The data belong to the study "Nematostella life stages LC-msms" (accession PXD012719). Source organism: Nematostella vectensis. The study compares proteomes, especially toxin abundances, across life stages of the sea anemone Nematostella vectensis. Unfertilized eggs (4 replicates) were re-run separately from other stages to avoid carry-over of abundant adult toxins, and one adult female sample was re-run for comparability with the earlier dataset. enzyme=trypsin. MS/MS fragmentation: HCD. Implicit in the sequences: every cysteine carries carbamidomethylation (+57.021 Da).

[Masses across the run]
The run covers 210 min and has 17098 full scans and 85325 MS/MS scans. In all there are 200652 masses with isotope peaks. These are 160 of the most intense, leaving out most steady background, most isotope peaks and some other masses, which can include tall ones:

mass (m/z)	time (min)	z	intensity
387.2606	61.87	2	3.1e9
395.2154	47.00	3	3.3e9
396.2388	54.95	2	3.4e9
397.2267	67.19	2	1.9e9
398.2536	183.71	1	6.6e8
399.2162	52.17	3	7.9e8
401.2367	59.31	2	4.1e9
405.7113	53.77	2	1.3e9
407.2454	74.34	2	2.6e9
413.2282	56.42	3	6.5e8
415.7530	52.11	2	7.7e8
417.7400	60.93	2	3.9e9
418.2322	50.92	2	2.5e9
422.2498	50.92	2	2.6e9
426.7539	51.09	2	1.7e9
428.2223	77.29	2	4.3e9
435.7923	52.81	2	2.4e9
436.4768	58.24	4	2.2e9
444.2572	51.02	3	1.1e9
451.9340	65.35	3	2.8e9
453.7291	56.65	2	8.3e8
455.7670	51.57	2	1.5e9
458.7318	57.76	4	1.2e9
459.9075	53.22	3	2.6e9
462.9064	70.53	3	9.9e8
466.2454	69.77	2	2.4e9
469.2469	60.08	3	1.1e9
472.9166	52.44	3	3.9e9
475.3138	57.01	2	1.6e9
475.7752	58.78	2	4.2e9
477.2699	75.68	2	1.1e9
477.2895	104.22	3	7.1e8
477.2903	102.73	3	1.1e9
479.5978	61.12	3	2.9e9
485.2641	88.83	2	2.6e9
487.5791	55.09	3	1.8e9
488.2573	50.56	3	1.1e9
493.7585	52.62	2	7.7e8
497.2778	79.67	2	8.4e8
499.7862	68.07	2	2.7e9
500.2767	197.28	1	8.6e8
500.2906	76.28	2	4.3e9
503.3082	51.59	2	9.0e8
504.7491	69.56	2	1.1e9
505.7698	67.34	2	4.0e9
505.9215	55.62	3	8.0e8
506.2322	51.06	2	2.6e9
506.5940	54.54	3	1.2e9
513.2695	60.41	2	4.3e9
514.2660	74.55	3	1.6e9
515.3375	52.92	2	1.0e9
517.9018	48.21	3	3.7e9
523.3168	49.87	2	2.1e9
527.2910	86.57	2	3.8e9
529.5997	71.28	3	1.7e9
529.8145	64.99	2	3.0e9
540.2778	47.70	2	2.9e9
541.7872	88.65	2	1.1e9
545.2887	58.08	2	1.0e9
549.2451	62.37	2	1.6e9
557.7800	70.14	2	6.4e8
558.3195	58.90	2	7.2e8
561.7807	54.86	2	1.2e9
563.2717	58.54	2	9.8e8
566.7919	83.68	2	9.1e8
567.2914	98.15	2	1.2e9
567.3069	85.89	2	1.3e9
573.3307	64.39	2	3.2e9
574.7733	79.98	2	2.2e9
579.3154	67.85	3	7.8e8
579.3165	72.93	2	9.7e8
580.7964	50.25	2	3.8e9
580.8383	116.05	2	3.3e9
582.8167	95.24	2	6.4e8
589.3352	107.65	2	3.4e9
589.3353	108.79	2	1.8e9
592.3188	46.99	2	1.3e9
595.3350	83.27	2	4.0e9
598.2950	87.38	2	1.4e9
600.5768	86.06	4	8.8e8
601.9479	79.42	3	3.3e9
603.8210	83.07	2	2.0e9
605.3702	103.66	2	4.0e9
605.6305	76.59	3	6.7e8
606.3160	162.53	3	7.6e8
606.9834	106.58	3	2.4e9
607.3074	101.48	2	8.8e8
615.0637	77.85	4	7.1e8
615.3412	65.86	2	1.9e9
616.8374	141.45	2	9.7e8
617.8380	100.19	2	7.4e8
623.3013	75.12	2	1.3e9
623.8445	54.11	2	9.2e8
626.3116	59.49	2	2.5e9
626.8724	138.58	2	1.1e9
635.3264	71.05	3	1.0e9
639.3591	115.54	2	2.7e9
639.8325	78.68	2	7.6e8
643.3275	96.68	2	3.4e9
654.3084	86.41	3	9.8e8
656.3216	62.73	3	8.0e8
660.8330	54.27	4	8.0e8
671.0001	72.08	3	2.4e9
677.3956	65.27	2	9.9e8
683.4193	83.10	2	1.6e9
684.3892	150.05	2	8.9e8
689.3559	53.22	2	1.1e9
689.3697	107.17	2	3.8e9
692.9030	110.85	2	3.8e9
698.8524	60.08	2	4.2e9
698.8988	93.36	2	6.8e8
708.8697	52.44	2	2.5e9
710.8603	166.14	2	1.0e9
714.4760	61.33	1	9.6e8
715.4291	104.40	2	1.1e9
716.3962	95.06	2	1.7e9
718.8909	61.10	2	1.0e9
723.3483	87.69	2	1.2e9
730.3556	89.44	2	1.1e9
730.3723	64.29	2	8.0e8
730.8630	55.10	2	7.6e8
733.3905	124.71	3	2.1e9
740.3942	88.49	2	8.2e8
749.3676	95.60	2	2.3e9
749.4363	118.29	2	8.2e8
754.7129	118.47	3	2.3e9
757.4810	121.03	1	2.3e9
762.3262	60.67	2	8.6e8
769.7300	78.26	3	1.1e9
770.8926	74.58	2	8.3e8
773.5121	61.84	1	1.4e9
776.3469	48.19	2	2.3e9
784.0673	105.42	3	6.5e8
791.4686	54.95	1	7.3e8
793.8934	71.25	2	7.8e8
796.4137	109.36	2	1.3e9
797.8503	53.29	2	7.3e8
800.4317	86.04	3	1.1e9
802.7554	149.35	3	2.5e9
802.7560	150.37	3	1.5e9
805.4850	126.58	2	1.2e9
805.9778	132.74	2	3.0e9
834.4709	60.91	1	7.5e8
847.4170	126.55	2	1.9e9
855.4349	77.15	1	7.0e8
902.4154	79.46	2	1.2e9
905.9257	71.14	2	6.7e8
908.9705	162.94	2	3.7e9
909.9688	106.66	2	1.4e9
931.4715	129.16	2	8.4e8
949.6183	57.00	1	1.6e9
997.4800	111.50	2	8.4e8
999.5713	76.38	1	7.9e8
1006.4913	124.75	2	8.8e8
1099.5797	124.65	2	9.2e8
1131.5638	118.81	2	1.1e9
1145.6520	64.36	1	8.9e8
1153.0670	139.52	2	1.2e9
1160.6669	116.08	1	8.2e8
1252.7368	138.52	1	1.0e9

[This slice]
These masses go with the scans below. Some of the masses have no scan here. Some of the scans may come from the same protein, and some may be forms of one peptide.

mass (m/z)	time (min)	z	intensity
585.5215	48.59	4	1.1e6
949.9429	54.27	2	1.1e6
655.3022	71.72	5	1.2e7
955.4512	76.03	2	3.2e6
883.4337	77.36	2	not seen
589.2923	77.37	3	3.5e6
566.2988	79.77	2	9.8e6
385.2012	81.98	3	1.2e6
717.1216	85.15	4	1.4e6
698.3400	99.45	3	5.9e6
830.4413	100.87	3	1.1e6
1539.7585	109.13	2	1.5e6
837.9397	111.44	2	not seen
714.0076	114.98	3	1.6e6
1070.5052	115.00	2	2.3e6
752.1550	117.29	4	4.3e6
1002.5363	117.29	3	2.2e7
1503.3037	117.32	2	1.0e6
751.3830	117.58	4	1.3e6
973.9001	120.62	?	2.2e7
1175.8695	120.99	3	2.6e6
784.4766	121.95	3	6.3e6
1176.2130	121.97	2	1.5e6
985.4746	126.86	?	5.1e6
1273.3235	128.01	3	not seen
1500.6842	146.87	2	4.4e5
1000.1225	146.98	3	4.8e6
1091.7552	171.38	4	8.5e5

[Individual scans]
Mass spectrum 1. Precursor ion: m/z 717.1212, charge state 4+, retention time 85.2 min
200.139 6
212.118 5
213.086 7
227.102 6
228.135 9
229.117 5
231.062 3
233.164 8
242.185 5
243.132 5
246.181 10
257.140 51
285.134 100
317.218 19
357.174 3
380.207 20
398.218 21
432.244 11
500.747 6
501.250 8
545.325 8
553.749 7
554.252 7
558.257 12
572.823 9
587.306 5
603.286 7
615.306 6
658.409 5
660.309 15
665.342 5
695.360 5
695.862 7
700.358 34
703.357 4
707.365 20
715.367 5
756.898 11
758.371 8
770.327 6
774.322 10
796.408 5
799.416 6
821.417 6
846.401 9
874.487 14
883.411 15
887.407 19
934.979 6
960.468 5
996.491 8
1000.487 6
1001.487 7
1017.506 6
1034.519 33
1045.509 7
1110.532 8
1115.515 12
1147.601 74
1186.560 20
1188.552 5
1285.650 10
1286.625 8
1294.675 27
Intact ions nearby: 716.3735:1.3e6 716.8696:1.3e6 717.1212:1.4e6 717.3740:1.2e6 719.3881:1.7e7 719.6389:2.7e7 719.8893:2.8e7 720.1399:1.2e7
Possible peptides: no reliable match

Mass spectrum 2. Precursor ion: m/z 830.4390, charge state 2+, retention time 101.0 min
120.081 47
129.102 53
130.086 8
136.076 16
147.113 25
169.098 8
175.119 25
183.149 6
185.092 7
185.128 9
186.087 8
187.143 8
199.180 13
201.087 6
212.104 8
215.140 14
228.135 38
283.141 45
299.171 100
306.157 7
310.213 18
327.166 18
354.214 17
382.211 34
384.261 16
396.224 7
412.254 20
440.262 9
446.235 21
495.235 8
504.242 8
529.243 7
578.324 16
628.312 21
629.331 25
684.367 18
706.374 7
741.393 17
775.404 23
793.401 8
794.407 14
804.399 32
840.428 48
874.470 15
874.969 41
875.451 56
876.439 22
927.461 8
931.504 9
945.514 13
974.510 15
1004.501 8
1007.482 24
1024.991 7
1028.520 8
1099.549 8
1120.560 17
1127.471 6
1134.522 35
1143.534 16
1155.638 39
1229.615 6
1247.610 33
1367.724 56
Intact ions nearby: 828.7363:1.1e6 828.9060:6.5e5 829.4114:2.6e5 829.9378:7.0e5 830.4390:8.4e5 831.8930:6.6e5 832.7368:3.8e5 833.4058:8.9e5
Possible peptides:
1. LNAIICVAGGWAGGTAK as its M+1 isotope, firm, 99%
Protein: Dihydropteridine reductase (NEMVEDRAFT_v1g242045, A7S0R5)
Matched peaks:
mz,ion
129.102,y1-H2O
130.086,y1-NH3
147.113,y1
186.087,int. AGG
228.135,b2
299.171,b3
384.261,a4
412.254,b4
804.399,y9
875.451,y10
974.510,y11
1134.522,y12
1229.615,y13-H2O
1247.610,y13

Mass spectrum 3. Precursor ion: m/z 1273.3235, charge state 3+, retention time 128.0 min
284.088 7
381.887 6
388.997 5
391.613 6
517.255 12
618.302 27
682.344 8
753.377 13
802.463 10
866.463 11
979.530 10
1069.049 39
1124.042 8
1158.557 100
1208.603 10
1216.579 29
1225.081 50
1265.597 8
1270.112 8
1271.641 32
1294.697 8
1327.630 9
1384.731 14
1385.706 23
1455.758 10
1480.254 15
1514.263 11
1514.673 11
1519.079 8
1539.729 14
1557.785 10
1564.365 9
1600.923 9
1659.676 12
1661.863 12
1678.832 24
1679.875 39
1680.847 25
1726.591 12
Possible peptides:
1. AAVHQLTVGLGMDGNTLPPDSTALAILPNTLDTPMNR as its M+3 isotope, tentative, 60%
Protein: Dihydropteridine reductase (NEMVEDRAFT_v1g242045, A7S0R5), if the peptide is right
Matched peaks:
mz,ion
517.255,y4
618.302,y5
802.463,b8-H2O
1069.049,y20 2+
1124.042,b23 2+
1158.557,y10
1271.641,y11
1384.731,y12
1455.758,y13

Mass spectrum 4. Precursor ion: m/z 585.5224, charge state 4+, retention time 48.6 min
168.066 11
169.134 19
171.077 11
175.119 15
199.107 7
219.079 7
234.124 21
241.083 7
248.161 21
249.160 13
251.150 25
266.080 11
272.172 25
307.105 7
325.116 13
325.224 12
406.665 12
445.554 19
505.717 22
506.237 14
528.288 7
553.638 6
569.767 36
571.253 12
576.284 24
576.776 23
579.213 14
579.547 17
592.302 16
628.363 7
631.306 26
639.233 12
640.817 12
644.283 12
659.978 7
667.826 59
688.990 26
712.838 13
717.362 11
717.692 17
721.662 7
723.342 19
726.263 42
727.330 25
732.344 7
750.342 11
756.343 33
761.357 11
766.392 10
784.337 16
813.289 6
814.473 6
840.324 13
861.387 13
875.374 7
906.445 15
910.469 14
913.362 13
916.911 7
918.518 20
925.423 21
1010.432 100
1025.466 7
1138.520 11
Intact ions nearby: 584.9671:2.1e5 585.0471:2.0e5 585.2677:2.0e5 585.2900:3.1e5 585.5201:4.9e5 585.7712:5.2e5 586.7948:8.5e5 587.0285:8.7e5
Possible peptides:
1. ASDSKQEEEPVKPEYDEETK as its M+1 isotope, firm, 99%
Protein: Glucosidase 2 subunit beta (NEMVEDRAFT_v1g245724, A7SJQ2)
Matched peaks:
mz,ion
248.161,y2
325.224,int. PVK
445.554,y11 3+
505.717,y8 2+
506.237,y4
569.767,y9 2+
659.978,y16 3+
667.826,y11 2+
688.990,y17 3+
723.342,y12-H2O 2+
727.330,y18 3+
732.344,y12 2+
756.343,y19 3+
784.337,y6
861.387,y14 2+
875.374,b8
913.362,y7
916.911,b16 2+
925.423,y15 2+
1010.432,y8
1138.520,y9

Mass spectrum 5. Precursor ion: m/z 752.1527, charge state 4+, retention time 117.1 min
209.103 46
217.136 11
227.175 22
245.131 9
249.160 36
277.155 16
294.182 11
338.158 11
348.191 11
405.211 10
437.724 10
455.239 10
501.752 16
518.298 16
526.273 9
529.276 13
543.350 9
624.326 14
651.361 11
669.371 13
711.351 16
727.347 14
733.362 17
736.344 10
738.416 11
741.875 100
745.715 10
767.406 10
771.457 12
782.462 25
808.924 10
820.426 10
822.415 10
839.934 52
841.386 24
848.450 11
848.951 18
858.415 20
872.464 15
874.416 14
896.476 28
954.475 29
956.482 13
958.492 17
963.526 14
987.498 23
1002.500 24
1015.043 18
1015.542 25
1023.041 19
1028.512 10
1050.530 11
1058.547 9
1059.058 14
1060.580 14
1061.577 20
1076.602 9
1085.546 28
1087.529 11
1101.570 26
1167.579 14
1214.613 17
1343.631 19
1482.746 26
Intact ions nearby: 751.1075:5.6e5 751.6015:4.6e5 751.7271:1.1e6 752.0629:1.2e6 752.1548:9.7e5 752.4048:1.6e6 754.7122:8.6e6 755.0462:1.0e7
Possible peptides:
1. YIAGLAGNNQVILPVPAFNVINGGSHAGNK, good, 90%
Protein: Enolase (NEMVEDRAFT_v1g229475, A7S5Z0)
Matched peaks:
mz,ion
249.160,a2
277.155,b2
294.182,int. PVP
348.191,b3
405.211,b4
518.298,b5
526.273,y5
529.276,int. PAFNV
727.347,y8
733.362,y15-NH3 2+
741.875,y15 2+
839.934,y17 2+
841.386,y9
896.476,y18 2+
954.475,y10
1002.500,b10
1101.570,b11
1167.579,y12
1482.746,y15

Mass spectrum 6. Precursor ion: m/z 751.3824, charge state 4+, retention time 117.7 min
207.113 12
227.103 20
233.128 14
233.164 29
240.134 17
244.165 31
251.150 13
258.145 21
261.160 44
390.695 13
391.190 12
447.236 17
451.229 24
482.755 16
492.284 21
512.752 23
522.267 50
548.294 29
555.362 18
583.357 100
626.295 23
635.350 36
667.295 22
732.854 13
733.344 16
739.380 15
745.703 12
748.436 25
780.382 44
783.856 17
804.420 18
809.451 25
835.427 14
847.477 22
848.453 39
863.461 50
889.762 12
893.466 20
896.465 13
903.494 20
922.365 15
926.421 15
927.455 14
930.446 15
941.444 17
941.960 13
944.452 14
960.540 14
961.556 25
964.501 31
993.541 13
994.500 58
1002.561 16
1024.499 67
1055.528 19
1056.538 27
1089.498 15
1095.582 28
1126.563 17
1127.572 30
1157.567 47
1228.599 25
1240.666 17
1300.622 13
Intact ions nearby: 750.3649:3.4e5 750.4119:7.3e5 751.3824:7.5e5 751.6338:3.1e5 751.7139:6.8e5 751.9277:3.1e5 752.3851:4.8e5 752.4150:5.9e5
Possible peptides:
1. HLMNNGLLALTGAQPSLSGTPGMLGYGMAK as its M+2 isotope, good, 85%
2. HLMNNGLLALTGAQ[Deamidated]PSLSGTPGMLGYGMAK as its M+1 isotope, speculative, 5%
Protein: Dihydropteridine reductase (NEMVEDRAFT_v1g242045, A7S0R5)
Matched peaks (top candidate):
mz,ion
240.134,int. LSG-H2O
251.150,b2
258.145,int. LSG
390.695,b7 2+
447.236,b8 2+
482.755,b9 2+
512.752,y10 2+
626.295,y6
667.295,b6
739.380,y7
780.382,b7
893.466,b8
964.501,b9
1024.499,y10

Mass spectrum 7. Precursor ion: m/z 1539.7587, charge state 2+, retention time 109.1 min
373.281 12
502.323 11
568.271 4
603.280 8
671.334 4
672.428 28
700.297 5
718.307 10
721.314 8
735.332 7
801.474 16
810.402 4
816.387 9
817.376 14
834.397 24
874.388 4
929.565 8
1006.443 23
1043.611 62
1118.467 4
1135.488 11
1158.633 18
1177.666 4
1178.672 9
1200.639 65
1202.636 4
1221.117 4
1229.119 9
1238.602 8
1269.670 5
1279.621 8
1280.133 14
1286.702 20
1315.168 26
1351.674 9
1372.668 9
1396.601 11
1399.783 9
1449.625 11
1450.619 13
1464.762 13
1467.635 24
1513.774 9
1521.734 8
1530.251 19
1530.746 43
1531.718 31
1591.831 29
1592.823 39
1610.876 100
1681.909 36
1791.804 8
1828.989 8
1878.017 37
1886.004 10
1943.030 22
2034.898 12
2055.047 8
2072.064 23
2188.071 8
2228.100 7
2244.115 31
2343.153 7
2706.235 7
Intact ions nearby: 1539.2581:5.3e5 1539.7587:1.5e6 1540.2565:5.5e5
Possible peptides:
1. YGIDATNVGDEGGFAPNIQDNKEGLELLK as its M+1 isotope, firm, 99%
Protein: Enolase (NEMVEDRAFT_v1g229475, A7S5Z0)
Matched peaks:
mz,ion
373.281,y3
502.323,y4
568.271,int. PNIQD
603.280,b6-H2O
672.428,y6
718.307,b7-NH3
735.332,b7
801.474,y7
816.387,b8-H2O
817.376,b8-NH3
834.397,b8
874.388,b9-NH3
929.565,y8
1006.443,b10
1043.611,y9
1118.467,b11-NH3
1135.488,b11
1158.633,y10
1229.119,y23 2+
1269.670,y11-NH3
1286.702,y11
1315.168,y25 2+
1372.668,y26 2+
1396.601,b14
1399.783,y12
1449.625,b15-H2O
1450.619,b15-NH3
1467.635,b15
1530.251,precursor-H2O 2+
1530.746,precursor-NH3 2+
1610.876,y14
1681.909,y15
1791.804,b18
1828.989,y16
1886.004,y17
1943.030,y18
2034.898,b20
2055.047,y19-NH3
2072.064,y19
2244.115,y21
2343.153,y22

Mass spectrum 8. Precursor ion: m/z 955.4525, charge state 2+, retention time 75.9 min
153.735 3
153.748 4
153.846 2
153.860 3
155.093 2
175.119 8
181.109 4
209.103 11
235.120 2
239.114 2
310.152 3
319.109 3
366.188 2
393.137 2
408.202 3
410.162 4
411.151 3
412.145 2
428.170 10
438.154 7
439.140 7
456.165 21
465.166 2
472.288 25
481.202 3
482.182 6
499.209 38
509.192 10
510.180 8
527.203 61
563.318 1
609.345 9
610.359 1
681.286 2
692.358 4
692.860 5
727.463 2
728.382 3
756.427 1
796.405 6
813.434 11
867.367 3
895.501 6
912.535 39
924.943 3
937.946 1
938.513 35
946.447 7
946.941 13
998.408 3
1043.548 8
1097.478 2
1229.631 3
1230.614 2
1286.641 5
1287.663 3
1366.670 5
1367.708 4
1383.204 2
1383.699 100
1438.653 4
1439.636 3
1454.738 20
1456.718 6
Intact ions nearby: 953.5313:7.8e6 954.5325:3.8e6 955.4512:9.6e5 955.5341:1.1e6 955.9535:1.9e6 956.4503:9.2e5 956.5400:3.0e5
Possible peptides:
1. CGTHAPGWMVGFHPSLR, fair, 75%
Matched peaks:
mz,ion
175.119,y1
181.109,int. HA-CO
209.103,int. HA
235.120,int. HP
239.114,int. TH
310.152,int. THA
319.109,b3
428.170,a4
438.154,b4-H2O
456.165,b4
472.288,y4
499.209,a5
509.192,b5-H2O
527.203,b5
609.345,y5
681.286,b7
692.358,y12 2+
692.860,y12 2+ 13C
756.427,y6
796.405,y14 2+
813.434,y7
867.367,b8
946.447,precursor-H2O 2+
946.941,precursor-NH3 2+
998.408,b9
1043.548,y9
1097.478,b10
1229.631,y10
1286.641,y11
1366.670,y12-NH3
1383.699,y12
1454.738,y13

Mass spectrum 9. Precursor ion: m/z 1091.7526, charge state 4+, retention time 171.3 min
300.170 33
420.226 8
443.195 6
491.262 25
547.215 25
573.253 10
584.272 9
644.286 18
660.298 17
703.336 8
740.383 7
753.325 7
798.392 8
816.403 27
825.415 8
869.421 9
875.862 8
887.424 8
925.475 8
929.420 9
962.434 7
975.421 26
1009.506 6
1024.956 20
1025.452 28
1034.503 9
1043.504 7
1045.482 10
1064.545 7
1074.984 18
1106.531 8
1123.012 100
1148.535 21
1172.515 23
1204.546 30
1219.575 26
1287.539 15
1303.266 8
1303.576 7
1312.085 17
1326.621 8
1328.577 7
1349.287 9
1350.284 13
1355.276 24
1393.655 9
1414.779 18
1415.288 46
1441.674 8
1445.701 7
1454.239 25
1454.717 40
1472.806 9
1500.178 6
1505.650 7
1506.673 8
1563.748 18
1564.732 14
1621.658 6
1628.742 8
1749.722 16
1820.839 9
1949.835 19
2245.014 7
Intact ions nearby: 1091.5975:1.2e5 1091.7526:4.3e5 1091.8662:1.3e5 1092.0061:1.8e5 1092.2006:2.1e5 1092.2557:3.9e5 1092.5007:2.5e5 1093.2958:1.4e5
Possible peptides:
1. WISADDLAAMYKDFISQYPVVSIEDAFDQDHWDAWSK as its M+1 isotope, good, 85%
2. WISADDLAAMYKDFISQ[Deamidated]YPVVSIEDAFDQDHWDAWSK, speculative, 5%
Protein: Enolase (NEMVEDRAFT_v1g229475, A7S5Z0)
Matched peaks (top candidate):
mz,ion
300.170,b2
420.226,y3
491.262,y4
644.286,y10 2+
753.325,y12 2+
929.420,y7
975.421,y16 2+
1024.956,y17 2+
1025.452,y17 2+ 13C
1123.012,y19 2+
1172.515,y9
1204.546,y20 2+
1287.539,y10
1303.576,y22-NH3 2+
1312.085,y22 2+
1355.276,y35 3+
1505.650,y12
1563.748,y26 2+
1749.722,y14
1949.835,y16
2245.014,y19

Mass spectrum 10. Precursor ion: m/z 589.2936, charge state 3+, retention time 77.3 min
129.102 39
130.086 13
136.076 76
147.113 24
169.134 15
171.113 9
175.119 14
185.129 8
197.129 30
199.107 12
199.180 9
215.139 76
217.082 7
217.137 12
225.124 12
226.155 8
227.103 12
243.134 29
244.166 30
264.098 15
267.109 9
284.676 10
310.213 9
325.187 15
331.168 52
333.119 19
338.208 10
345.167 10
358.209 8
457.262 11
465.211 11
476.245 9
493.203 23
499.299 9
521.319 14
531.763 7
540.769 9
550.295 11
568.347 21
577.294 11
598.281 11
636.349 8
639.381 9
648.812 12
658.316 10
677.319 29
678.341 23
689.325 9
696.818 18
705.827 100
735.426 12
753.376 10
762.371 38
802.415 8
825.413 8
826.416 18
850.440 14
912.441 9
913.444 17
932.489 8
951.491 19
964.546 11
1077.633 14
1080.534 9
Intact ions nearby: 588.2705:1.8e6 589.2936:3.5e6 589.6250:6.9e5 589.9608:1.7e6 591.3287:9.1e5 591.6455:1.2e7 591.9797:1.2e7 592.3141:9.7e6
Possible peptides:
1. ELLGGTDETDVDRFAK, firm, 99%
Protein: Glucosidase 2 subunit beta (NEMVEDRAFT_v1g245724, A7SJQ2)
Matched peaks:
mz,ion
129.102,y1-H2O
130.086,y1-NH3
147.113,y1
171.113,int. LG
215.139,a2
217.082,int. TD
225.124,b2-H2O
243.134,b2
338.208,b3-H2O
476.245,y8 2+
521.319,y4
531.763,y9-H2O 2+
540.769,y9 2+
598.281,y10 2+
636.349,y5
648.812,y11 2+
677.319,y12 2+
696.818,y13-H2O 2+
705.827,y13 2+
762.371,y14 2+
850.440,y7
951.491,y8
1080.534,y9

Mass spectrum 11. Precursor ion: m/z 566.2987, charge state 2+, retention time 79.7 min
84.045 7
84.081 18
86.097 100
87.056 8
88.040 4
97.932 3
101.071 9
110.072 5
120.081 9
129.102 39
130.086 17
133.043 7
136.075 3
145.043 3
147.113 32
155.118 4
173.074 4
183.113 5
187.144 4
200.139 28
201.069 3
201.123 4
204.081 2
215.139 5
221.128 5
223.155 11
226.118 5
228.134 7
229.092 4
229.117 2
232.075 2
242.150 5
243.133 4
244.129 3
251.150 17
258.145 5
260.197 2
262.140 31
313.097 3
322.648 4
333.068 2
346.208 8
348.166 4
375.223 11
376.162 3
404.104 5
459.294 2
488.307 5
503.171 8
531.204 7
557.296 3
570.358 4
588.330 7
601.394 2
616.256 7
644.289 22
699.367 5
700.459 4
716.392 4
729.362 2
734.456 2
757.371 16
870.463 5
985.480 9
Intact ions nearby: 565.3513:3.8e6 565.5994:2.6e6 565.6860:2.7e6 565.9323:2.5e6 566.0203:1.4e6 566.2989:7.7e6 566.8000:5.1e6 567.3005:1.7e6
Possible peptides:
1. KEEAEGLVEK, good, 85%
Protein: Uncharacterized protein (NEMVEDRAFT_v1g167968, A7S9D2)
Matched peaks:
mz,ion
84.045,Imm-E-H2O
84.081,Imm-K-NH3
86.097,Imm-L/I
129.102,y1-H2O
130.086,y1-NH3
147.113,y1
258.145,b2
322.648,b6 2+
375.223,y3
488.307,y4
557.296,precursor-H2O 2+
644.289,b6
757.371,b7
985.480,b9

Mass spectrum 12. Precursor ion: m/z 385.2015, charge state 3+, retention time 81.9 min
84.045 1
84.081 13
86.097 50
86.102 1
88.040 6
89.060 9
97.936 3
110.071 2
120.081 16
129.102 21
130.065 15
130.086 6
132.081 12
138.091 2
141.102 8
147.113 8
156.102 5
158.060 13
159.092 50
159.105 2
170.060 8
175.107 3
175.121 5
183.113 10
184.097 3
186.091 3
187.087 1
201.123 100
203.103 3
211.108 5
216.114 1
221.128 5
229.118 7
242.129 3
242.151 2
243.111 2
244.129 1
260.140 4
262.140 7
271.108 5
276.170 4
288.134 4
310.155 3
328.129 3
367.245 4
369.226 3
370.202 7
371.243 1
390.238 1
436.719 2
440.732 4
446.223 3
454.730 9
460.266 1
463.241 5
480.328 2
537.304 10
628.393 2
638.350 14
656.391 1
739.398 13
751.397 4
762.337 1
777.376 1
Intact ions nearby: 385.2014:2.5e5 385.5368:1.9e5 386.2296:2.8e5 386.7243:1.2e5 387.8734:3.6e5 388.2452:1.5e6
Possible peptides:
1. DLWTTFKDK, firm, 99%
Protein: Glucosidase 2 subunit beta (NEMVEDRAFT_v1g245724, A7SJQ2)
Matched peaks:
mz,ion
84.081,Imm-K-NH3
86.097,Imm-L/I
88.040,a1
120.081,Imm-F
129.102,y1-H2O
130.086,y1-NH3
147.113,y1
159.092,Imm-W
175.107,int. TT-CO
201.123,a2
203.103,int. TT
211.108,b2-H2O
229.118,b2
244.129,y2-H2O
260.140,int. WT-CO
262.140,y2
276.170,int. FK
288.134,int. WT
370.202,y6 2+
390.238,y3
454.730,y7-NH3 2+
463.241,y7 2+
537.304,y4
638.350,y5
739.398,y6

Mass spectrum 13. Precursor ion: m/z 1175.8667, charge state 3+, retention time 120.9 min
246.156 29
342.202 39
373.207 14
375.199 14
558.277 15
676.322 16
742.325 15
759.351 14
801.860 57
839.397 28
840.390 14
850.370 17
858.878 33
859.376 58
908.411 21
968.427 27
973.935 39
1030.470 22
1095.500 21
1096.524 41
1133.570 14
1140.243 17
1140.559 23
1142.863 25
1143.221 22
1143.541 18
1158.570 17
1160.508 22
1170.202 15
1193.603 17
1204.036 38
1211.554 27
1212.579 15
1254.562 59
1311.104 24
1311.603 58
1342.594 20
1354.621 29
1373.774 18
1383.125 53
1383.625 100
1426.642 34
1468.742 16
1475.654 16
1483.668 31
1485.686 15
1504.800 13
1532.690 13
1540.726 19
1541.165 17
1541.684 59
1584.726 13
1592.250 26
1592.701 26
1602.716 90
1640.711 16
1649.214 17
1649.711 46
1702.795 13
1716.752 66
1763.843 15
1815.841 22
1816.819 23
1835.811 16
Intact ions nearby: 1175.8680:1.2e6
Possible peptides:
1. LLDTDNSGSLTSMELMVNPYMDKEYTAEEAR as its M+2 isotope, good, 95%
Protein: Glucosidase 2 subunit beta (NEMVEDRAFT_v1g245724, A7SJQ2)
Matched peaks:
mz,ion
246.156,y2
342.202,b3
375.199,y3
558.277,b5
676.322,y6
742.325,b7-NH3
759.351,b7
801.860,y13 2+
839.397,y7
850.370,y14-NH3 2+
858.878,y14 2+
859.376,y14 2+ 13C
908.411,y15 2+
968.427,y8
973.935,y16 2+
1030.470,y17 2+
1096.524,y9
1160.508,y19 2+
1204.036,y20 2+
1211.554,y10
1254.562,y21 2+
1311.104,y22 2+
1311.603,y22 2+ 13C
1342.594,y11
1354.621,y23 2+
1383.125,y24 2+
1383.625,y24 2+ 13C
1426.642,y25 2+
1483.668,y26 2+
1541.165,y27 2+
1602.716,y13
1640.711,y29-NH3 2+
1649.214,y29 2+
1649.711,y29 2+ 13C
1716.752,y14
1815.841,y15

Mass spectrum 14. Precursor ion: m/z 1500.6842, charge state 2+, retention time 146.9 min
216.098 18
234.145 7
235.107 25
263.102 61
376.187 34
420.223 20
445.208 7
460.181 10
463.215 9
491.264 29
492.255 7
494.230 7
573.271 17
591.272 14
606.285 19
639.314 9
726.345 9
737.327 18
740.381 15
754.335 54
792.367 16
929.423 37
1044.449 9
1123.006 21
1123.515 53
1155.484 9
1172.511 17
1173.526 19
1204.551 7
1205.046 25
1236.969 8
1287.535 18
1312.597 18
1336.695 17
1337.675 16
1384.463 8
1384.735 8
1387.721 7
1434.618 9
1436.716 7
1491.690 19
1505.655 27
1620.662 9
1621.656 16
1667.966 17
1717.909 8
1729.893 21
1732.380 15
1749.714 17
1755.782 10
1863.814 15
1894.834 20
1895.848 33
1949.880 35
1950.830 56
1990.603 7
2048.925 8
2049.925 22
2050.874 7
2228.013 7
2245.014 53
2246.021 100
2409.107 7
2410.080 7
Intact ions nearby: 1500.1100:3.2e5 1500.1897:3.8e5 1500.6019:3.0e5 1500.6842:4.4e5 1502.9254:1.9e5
Possible peptides:
1. DFISQYPVVSIEDAFDQDHWDAWSK as its M+2 isotope, firm, 99%
Protein: Enolase (NEMVEDRAFT_v1g229475, A7S5Z0)
Matched peaks:
mz,ion
216.098,int. SQ
234.145,y2
235.107,a2
263.102,b2
376.187,b3
420.223,y3
445.208,b4-H2O
460.181,int. DAWS
463.215,b4
491.264,y4
573.271,b5-H2O
591.272,b5
606.285,y5
726.345,a6
754.335,b6
792.367,y6
929.423,y7
1044.449,y8
1123.006,y19 2+
1123.515,y19 2+ 13C
1155.484,y9-NH3
1172.511,y9
1204.551,y20 2+
1205.046,y20 2+ 13C
1287.535,y10
1434.618,y11
1505.655,y12
1620.662,y13
1621.656,y13 13C
1749.714,y14
2048.925,y17
2049.925,y17 13C
2228.013,y19-NH3
2245.014,y19
2246.021,y19 13C

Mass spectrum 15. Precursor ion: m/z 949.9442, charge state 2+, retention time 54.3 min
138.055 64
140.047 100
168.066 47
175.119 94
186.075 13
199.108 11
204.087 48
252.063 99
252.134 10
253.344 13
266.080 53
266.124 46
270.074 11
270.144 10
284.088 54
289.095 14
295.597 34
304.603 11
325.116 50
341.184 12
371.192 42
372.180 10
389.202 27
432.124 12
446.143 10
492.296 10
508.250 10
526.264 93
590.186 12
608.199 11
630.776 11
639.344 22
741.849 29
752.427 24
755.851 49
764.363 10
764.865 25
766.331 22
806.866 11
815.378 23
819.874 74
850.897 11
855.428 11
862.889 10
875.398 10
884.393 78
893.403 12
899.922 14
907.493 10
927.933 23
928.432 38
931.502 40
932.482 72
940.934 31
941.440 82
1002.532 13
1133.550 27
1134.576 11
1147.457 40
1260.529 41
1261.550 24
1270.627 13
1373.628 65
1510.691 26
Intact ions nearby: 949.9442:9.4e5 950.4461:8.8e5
Possible peptides:
1. TPAACQHHEDILHQEL, firm, 99%
Protein: Glucosidase 2 subunit beta (NEMVEDRAFT_v1g245724, A7SJQ2)
Matched peaks:
mz,ion
199.108,b2
252.134,b3-H2O
266.124,int. QH
270.144,b3
289.095,int. CQ
341.184,b4
371.192,y3-H2O
372.180,y3-NH3
389.202,y3
492.296,int. ILHQ
508.250,y4-H2O
526.264,y4
630.776,b11 2+
639.344,y5
752.427,y6
755.851,b13 2+
766.331,b7
806.866,y13-NH3 2+
815.378,y13 2+
819.874,b14 2+
850.897,y14 2+
875.398,b15-H2O 2+
884.393,b15 2+
940.934,precursor-H2O 2+
941.440,precursor-NH3 2+
1133.550,y9
1147.457,b10
1260.529,b11
1270.627,y10
1373.628,b12
1510.691,b13

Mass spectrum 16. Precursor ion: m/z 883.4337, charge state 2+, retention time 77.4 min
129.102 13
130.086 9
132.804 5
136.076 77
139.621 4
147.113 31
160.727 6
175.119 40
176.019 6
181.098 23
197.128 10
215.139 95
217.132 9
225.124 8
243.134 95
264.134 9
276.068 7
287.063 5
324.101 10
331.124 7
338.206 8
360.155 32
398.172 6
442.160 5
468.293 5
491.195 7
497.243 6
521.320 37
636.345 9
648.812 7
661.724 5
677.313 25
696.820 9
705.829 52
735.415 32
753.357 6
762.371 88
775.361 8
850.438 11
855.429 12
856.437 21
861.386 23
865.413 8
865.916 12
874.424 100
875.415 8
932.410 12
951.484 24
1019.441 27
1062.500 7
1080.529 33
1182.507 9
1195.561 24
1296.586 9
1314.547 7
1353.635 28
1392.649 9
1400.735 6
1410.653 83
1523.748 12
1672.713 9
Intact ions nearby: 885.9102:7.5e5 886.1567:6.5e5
The same neutral mass as scan 10, at another charge and at about the same time. Shared peaks include scan 10's y5, y7, y8, y9, y11 2+, y12 2+, y13 2+ and y14 2+.
Possible peptides:
1. ELLGGTDETDVDRFAK, firm, 99%
Protein: Glucosidase 2 subunit beta (NEMVEDRAFT_v1g245724, A7SJQ2)
Matched peaks:
mz,ion
129.102,y1-H2O
130.086,y1-NH3
147.113,y1
215.139,a2
225.124,b2-H2O
243.134,b2
331.124,int. GGTD
338.206,b3-H2O
521.320,y4
636.345,y5
648.812,y11 2+
677.313,y12 2+
696.820,y13-H2O 2+
705.829,y13 2+
735.415,y6
753.357,y14-H2O 2+
762.371,y14 2+
850.438,y7
874.424,precursor-H2O 2+
951.484,y8
1080.529,y9
1195.561,y10
1296.586,y11
1353.635,y12
1392.649,y13-H2O
1410.653,y13
1523.748,y14

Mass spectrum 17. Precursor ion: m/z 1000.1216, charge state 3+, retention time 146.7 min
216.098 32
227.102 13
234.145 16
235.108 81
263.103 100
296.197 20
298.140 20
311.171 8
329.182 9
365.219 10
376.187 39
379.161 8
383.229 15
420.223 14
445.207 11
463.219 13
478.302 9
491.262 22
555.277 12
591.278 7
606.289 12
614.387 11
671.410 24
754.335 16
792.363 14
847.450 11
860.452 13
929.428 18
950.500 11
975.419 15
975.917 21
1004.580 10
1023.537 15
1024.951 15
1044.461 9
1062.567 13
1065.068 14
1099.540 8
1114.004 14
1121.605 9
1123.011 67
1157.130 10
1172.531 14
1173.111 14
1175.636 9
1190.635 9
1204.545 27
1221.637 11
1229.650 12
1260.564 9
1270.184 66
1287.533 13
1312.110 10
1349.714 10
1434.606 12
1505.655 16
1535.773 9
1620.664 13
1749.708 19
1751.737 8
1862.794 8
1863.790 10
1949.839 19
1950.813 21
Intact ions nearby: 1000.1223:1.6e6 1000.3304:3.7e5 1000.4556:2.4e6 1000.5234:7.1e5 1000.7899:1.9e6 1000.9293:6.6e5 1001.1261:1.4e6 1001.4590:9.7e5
Possible peptides:
1. DFISQYPVVSIEDAFDQDHWDAWSK, firm, 99%
Protein: Enolase (NEMVEDRAFT_v1g229475, A7S5Z0)
Matched peaks:
mz,ion
216.098,int. SQ
234.145,y2
235.108,a2
263.103,b2
296.197,int. PVV
311.171,int. ISQ-H2O
329.182,int. ISQ
376.187,b3
379.161,int. SQY
383.229,int. PVVS
420.223,y3
445.207,b4-H2O
463.219,b4
491.262,y4
591.278,b5
606.289,y5
754.335,b6
792.363,y6
929.428,y7
975.419,y16 2+
975.917,y16 2+ 13C
1024.951,y17 2+
1044.461,y8
1114.004,y19-H2O 2+
1123.011,y19 2+
1204.545,y20 2+
1287.533,y10
1434.606,y11
1505.655,y12
1620.664,y13
1749.708,y14
1862.794,y15
1863.790,y15 13C
1949.839,y16

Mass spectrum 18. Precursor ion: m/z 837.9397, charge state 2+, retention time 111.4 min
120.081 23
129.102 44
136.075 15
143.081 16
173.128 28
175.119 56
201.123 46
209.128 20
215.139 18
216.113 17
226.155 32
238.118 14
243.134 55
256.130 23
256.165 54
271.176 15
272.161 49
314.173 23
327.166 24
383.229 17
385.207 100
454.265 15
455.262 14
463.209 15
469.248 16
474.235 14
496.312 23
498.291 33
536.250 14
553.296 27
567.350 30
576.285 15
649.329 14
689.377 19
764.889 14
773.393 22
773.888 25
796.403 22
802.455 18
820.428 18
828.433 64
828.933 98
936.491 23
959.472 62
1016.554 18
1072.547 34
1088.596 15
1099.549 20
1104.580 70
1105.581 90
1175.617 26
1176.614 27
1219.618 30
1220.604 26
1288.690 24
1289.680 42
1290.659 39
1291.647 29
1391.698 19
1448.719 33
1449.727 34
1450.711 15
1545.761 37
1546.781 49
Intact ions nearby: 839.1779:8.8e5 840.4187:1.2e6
Possible peptides:
1. KPGTAFIYFLTMER as its M+1 isotope, firm, 99%
Protein: HMG box domain-containing protein (NEMVEDRAFT_v1g88472, A7RP25)
Matched peaks:
mz,ion
120.081,Imm-F
136.075,Imm-Y
175.119,y1
209.128,b2-NH3
226.155,b2
238.118,int. PGT-H2O
256.130,int. PGT
327.166,int. PGTA
455.262,b5
474.235,int. PGTAF
536.250,y4
649.329,y5
764.889,y13-NH3 2+
773.393,y13 2+
773.888,y13 2+ 13C
796.403,y6
828.433,precursor-H2O 2+
828.933,precursor-NH3 2+
959.472,y7
1072.547,y8
1219.618,y9
1290.659,y10
1391.698,y11
1448.719,y12
1449.727,y12 13C
1545.761,y13

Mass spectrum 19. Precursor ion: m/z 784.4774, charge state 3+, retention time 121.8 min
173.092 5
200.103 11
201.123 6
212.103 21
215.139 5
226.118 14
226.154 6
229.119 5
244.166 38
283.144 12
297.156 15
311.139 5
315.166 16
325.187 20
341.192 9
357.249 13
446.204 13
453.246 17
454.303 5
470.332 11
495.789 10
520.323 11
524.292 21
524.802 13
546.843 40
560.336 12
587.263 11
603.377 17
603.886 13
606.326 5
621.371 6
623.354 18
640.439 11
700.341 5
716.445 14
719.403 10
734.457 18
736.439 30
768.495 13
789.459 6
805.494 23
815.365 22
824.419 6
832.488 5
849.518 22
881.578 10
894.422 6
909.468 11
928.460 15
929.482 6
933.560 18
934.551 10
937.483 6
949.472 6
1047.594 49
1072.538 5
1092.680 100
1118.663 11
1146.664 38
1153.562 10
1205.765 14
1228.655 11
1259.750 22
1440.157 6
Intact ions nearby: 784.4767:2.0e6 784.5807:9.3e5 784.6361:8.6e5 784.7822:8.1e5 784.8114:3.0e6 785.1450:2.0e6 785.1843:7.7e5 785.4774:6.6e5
Possible peptides:
1. LLHGVTIAQGGVLPNIQAVLLPK, firm, 99%
Protein: Histone H2A (NEMVEDRAFT_v1g150398, A7T8N1)
Matched peaks:
mz,ion
200.103,int. AQ
201.123,int. VT
212.103,int. PN
215.139,int. TI
226.154,y2-H2O
244.166,y2
325.187,int. LPN
357.249,y3
453.246,int. PNIQ
470.332,y4
495.789,b10 2+
520.323,b5
524.292,b11 2+
546.843,y10 2+
603.377,y11 2+
621.371,b6
623.354,int. PNIQAV
640.439,y6
716.445,b7-H2O
734.457,b7
768.495,y7
805.494,b8
881.578,y8
933.560,b9
1047.594,b11
1092.680,y10
1118.663,a12
1146.664,b12
1205.765,y11
1259.750,b13

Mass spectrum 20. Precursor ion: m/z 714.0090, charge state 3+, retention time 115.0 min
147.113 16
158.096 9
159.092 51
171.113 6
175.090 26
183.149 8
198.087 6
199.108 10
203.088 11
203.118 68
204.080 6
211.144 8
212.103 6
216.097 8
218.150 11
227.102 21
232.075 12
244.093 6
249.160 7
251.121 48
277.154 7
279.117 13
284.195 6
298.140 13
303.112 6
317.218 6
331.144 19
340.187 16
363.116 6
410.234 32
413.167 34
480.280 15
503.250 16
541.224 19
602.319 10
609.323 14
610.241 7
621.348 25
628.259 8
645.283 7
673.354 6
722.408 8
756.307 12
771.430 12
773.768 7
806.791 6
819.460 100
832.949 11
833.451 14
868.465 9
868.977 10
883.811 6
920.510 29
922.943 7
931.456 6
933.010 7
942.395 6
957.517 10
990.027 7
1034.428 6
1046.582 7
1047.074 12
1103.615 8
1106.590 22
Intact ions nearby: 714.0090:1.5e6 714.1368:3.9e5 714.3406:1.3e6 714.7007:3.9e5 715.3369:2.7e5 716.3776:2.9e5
Possible peptides:
1. FMPEADQSQWTPLEYVAK, firm, 99%
Protein: Dihydropteridine reductase (NEMVEDRAFT_v1g242045, A7S0R5)
Matched peaks:
mz,ion
147.113,y1
159.092,Imm-W
171.113,int. VA
183.149,int. PL-CO
198.087,int. QS-H2O
199.108,int. TP
211.144,int. PL
216.097,int. QS
218.150,y2
227.102,int. PE
244.093,int. DQ
251.121,a2
279.117,b2
298.140,int. PEA
317.218,y3
340.187,int. PLE
410.234,y7 2+
413.167,int. PEAD
480.280,y4
503.250,int. PLEY
541.224,int. PEADQ
602.319,int. PLEYV
609.323,y5
628.259,int. PEADQS
673.354,int. PLEYVA
722.408,y6
819.460,y7
920.510,y8
922.943,y16-NH3 2+
931.456,y16 2+
1034.428,b9
1106.590,y9

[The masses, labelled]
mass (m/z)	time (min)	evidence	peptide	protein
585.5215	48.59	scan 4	ASDSKQEEEPVKPEYDEETK as its M+1 isotope	Glucosidase 2 subunit beta (A7SJQ2)
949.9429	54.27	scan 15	TPAACQHHEDILHQEL	Glucosidase 2 subunit beta (A7SJQ2)
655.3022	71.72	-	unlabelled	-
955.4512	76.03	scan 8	CGTHAPGWMVGFHPSLR (uncertain)	-
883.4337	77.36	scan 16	ELLGGTDETDVDRFAK	Glucosidase 2 subunit beta (A7SJQ2)
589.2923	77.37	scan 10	ELLGGTDETDVDRFAK	Glucosidase 2 subunit beta (A7SJQ2)
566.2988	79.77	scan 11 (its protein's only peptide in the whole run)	KEEAEGLVEK	Uncharacterized protein (A7S9D2) (rests on one peptide)
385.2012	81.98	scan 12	DLWTTFKDK	Glucosidase 2 subunit beta (A7SJQ2)
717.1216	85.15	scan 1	unlabelled	-
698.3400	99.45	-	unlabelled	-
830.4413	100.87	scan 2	LNAIICVAGGWAGGTAK as its M+1 isotope	Dihydropteridine reductase (A7S0R5)
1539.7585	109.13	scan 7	YGIDATNVGDEGGFAPNIQDNKEGLELLK as its M+1 isotope	Enolase (A7S5Z0)
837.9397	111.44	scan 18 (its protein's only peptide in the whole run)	KPGTAFIYFLTMER as its M+1 isotope	HMG box domain-containing protein (A7RP25) (rests on one peptide)
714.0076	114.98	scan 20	FMPEADQSQWTPLEYVAK	Dihydropteridine reductase (A7S0R5)
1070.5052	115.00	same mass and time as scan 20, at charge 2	FMPEADQSQWTPLEYVAK	Dihydropteridine reductase (A7S0R5)
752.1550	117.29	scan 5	YIAGLAGNNQVILPVPAFNVINGGSHAGNK	Enolase (A7S5Z0)
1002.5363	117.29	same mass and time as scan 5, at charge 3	YIAGLAGNNQVILPVPAFNVINGGSHAGNK	Enolase (A7S5Z0)
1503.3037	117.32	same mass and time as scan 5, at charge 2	YIAGLAGNNQVILPVPAFNVINGGSHAGNK	Enolase (A7S5Z0)
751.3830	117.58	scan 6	HLMNNGLLALTGAQPSLSGTPGMLGYGMAK as its M+2 isotope	Dihydropteridine reductase (A7S0R5)
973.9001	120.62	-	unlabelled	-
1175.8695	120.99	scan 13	LLDTDNSGSLTSMELMVNPYMDKEYTAEEAR as its M+2 isotope	Glucosidase 2 subunit beta (A7SJQ2)
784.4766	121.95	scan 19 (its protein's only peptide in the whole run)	LLHGVTIAQGGVLPNIQAVLLPK	Histone H2A (A7T8N1) (rests on one peptide)
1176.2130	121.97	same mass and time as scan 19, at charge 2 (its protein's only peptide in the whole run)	LLHGVTIAQGGVLPNIQAVLLPK	Histone H2A (A7T8N1) (rests on one peptide)
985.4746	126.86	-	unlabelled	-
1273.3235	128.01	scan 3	AAVHQLTVGLGMDGNTLPPDSTALAILPNTLDTPMNR as its M+3 isotope (uncertain)	Dihydropteridine reductase (A7S0R5), if the peptide is right
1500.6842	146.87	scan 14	DFISQYPVVSIEDAFDQDHWDAWSK as its M+2 isotope	Enolase (A7S5Z0)
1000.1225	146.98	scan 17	DFISQYPVVSIEDAFDQDHWDAWSK	Enolase (A7S5Z0)
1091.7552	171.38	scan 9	WISADDLAAMYKDFISQYPVVSIEDAFDQDHWDAWSK as its M+1 isotope	Enolase (A7S5Z0)

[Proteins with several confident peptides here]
- Scans 2, 6 and 20: 3 peptides of Dihydropteridine reductase (NEMVEDRAFT_v1g242045, A7S0R5). These scans cover residues 77-93, 122-151 and 190-207 of its 244 residues. Scan 3 may belong here too.
- Scans 4, 10, 12, 13, 15 and 16: 5 peptides of Glucosidase 2 subunit beta (NEMVEDRAFT_v1g245724, A7SJQ2). These scans cover residues 229-284, 355-374 and 517-532 of its 532 residues.
- Scans 5, 7, 9, 14 and 17: 4 peptides of Enolase (NEMVEDRAFT_v1g229475, A7S5Z0). These scans cover residues 133-162, 200-228 and 271-307 of its 434 residues.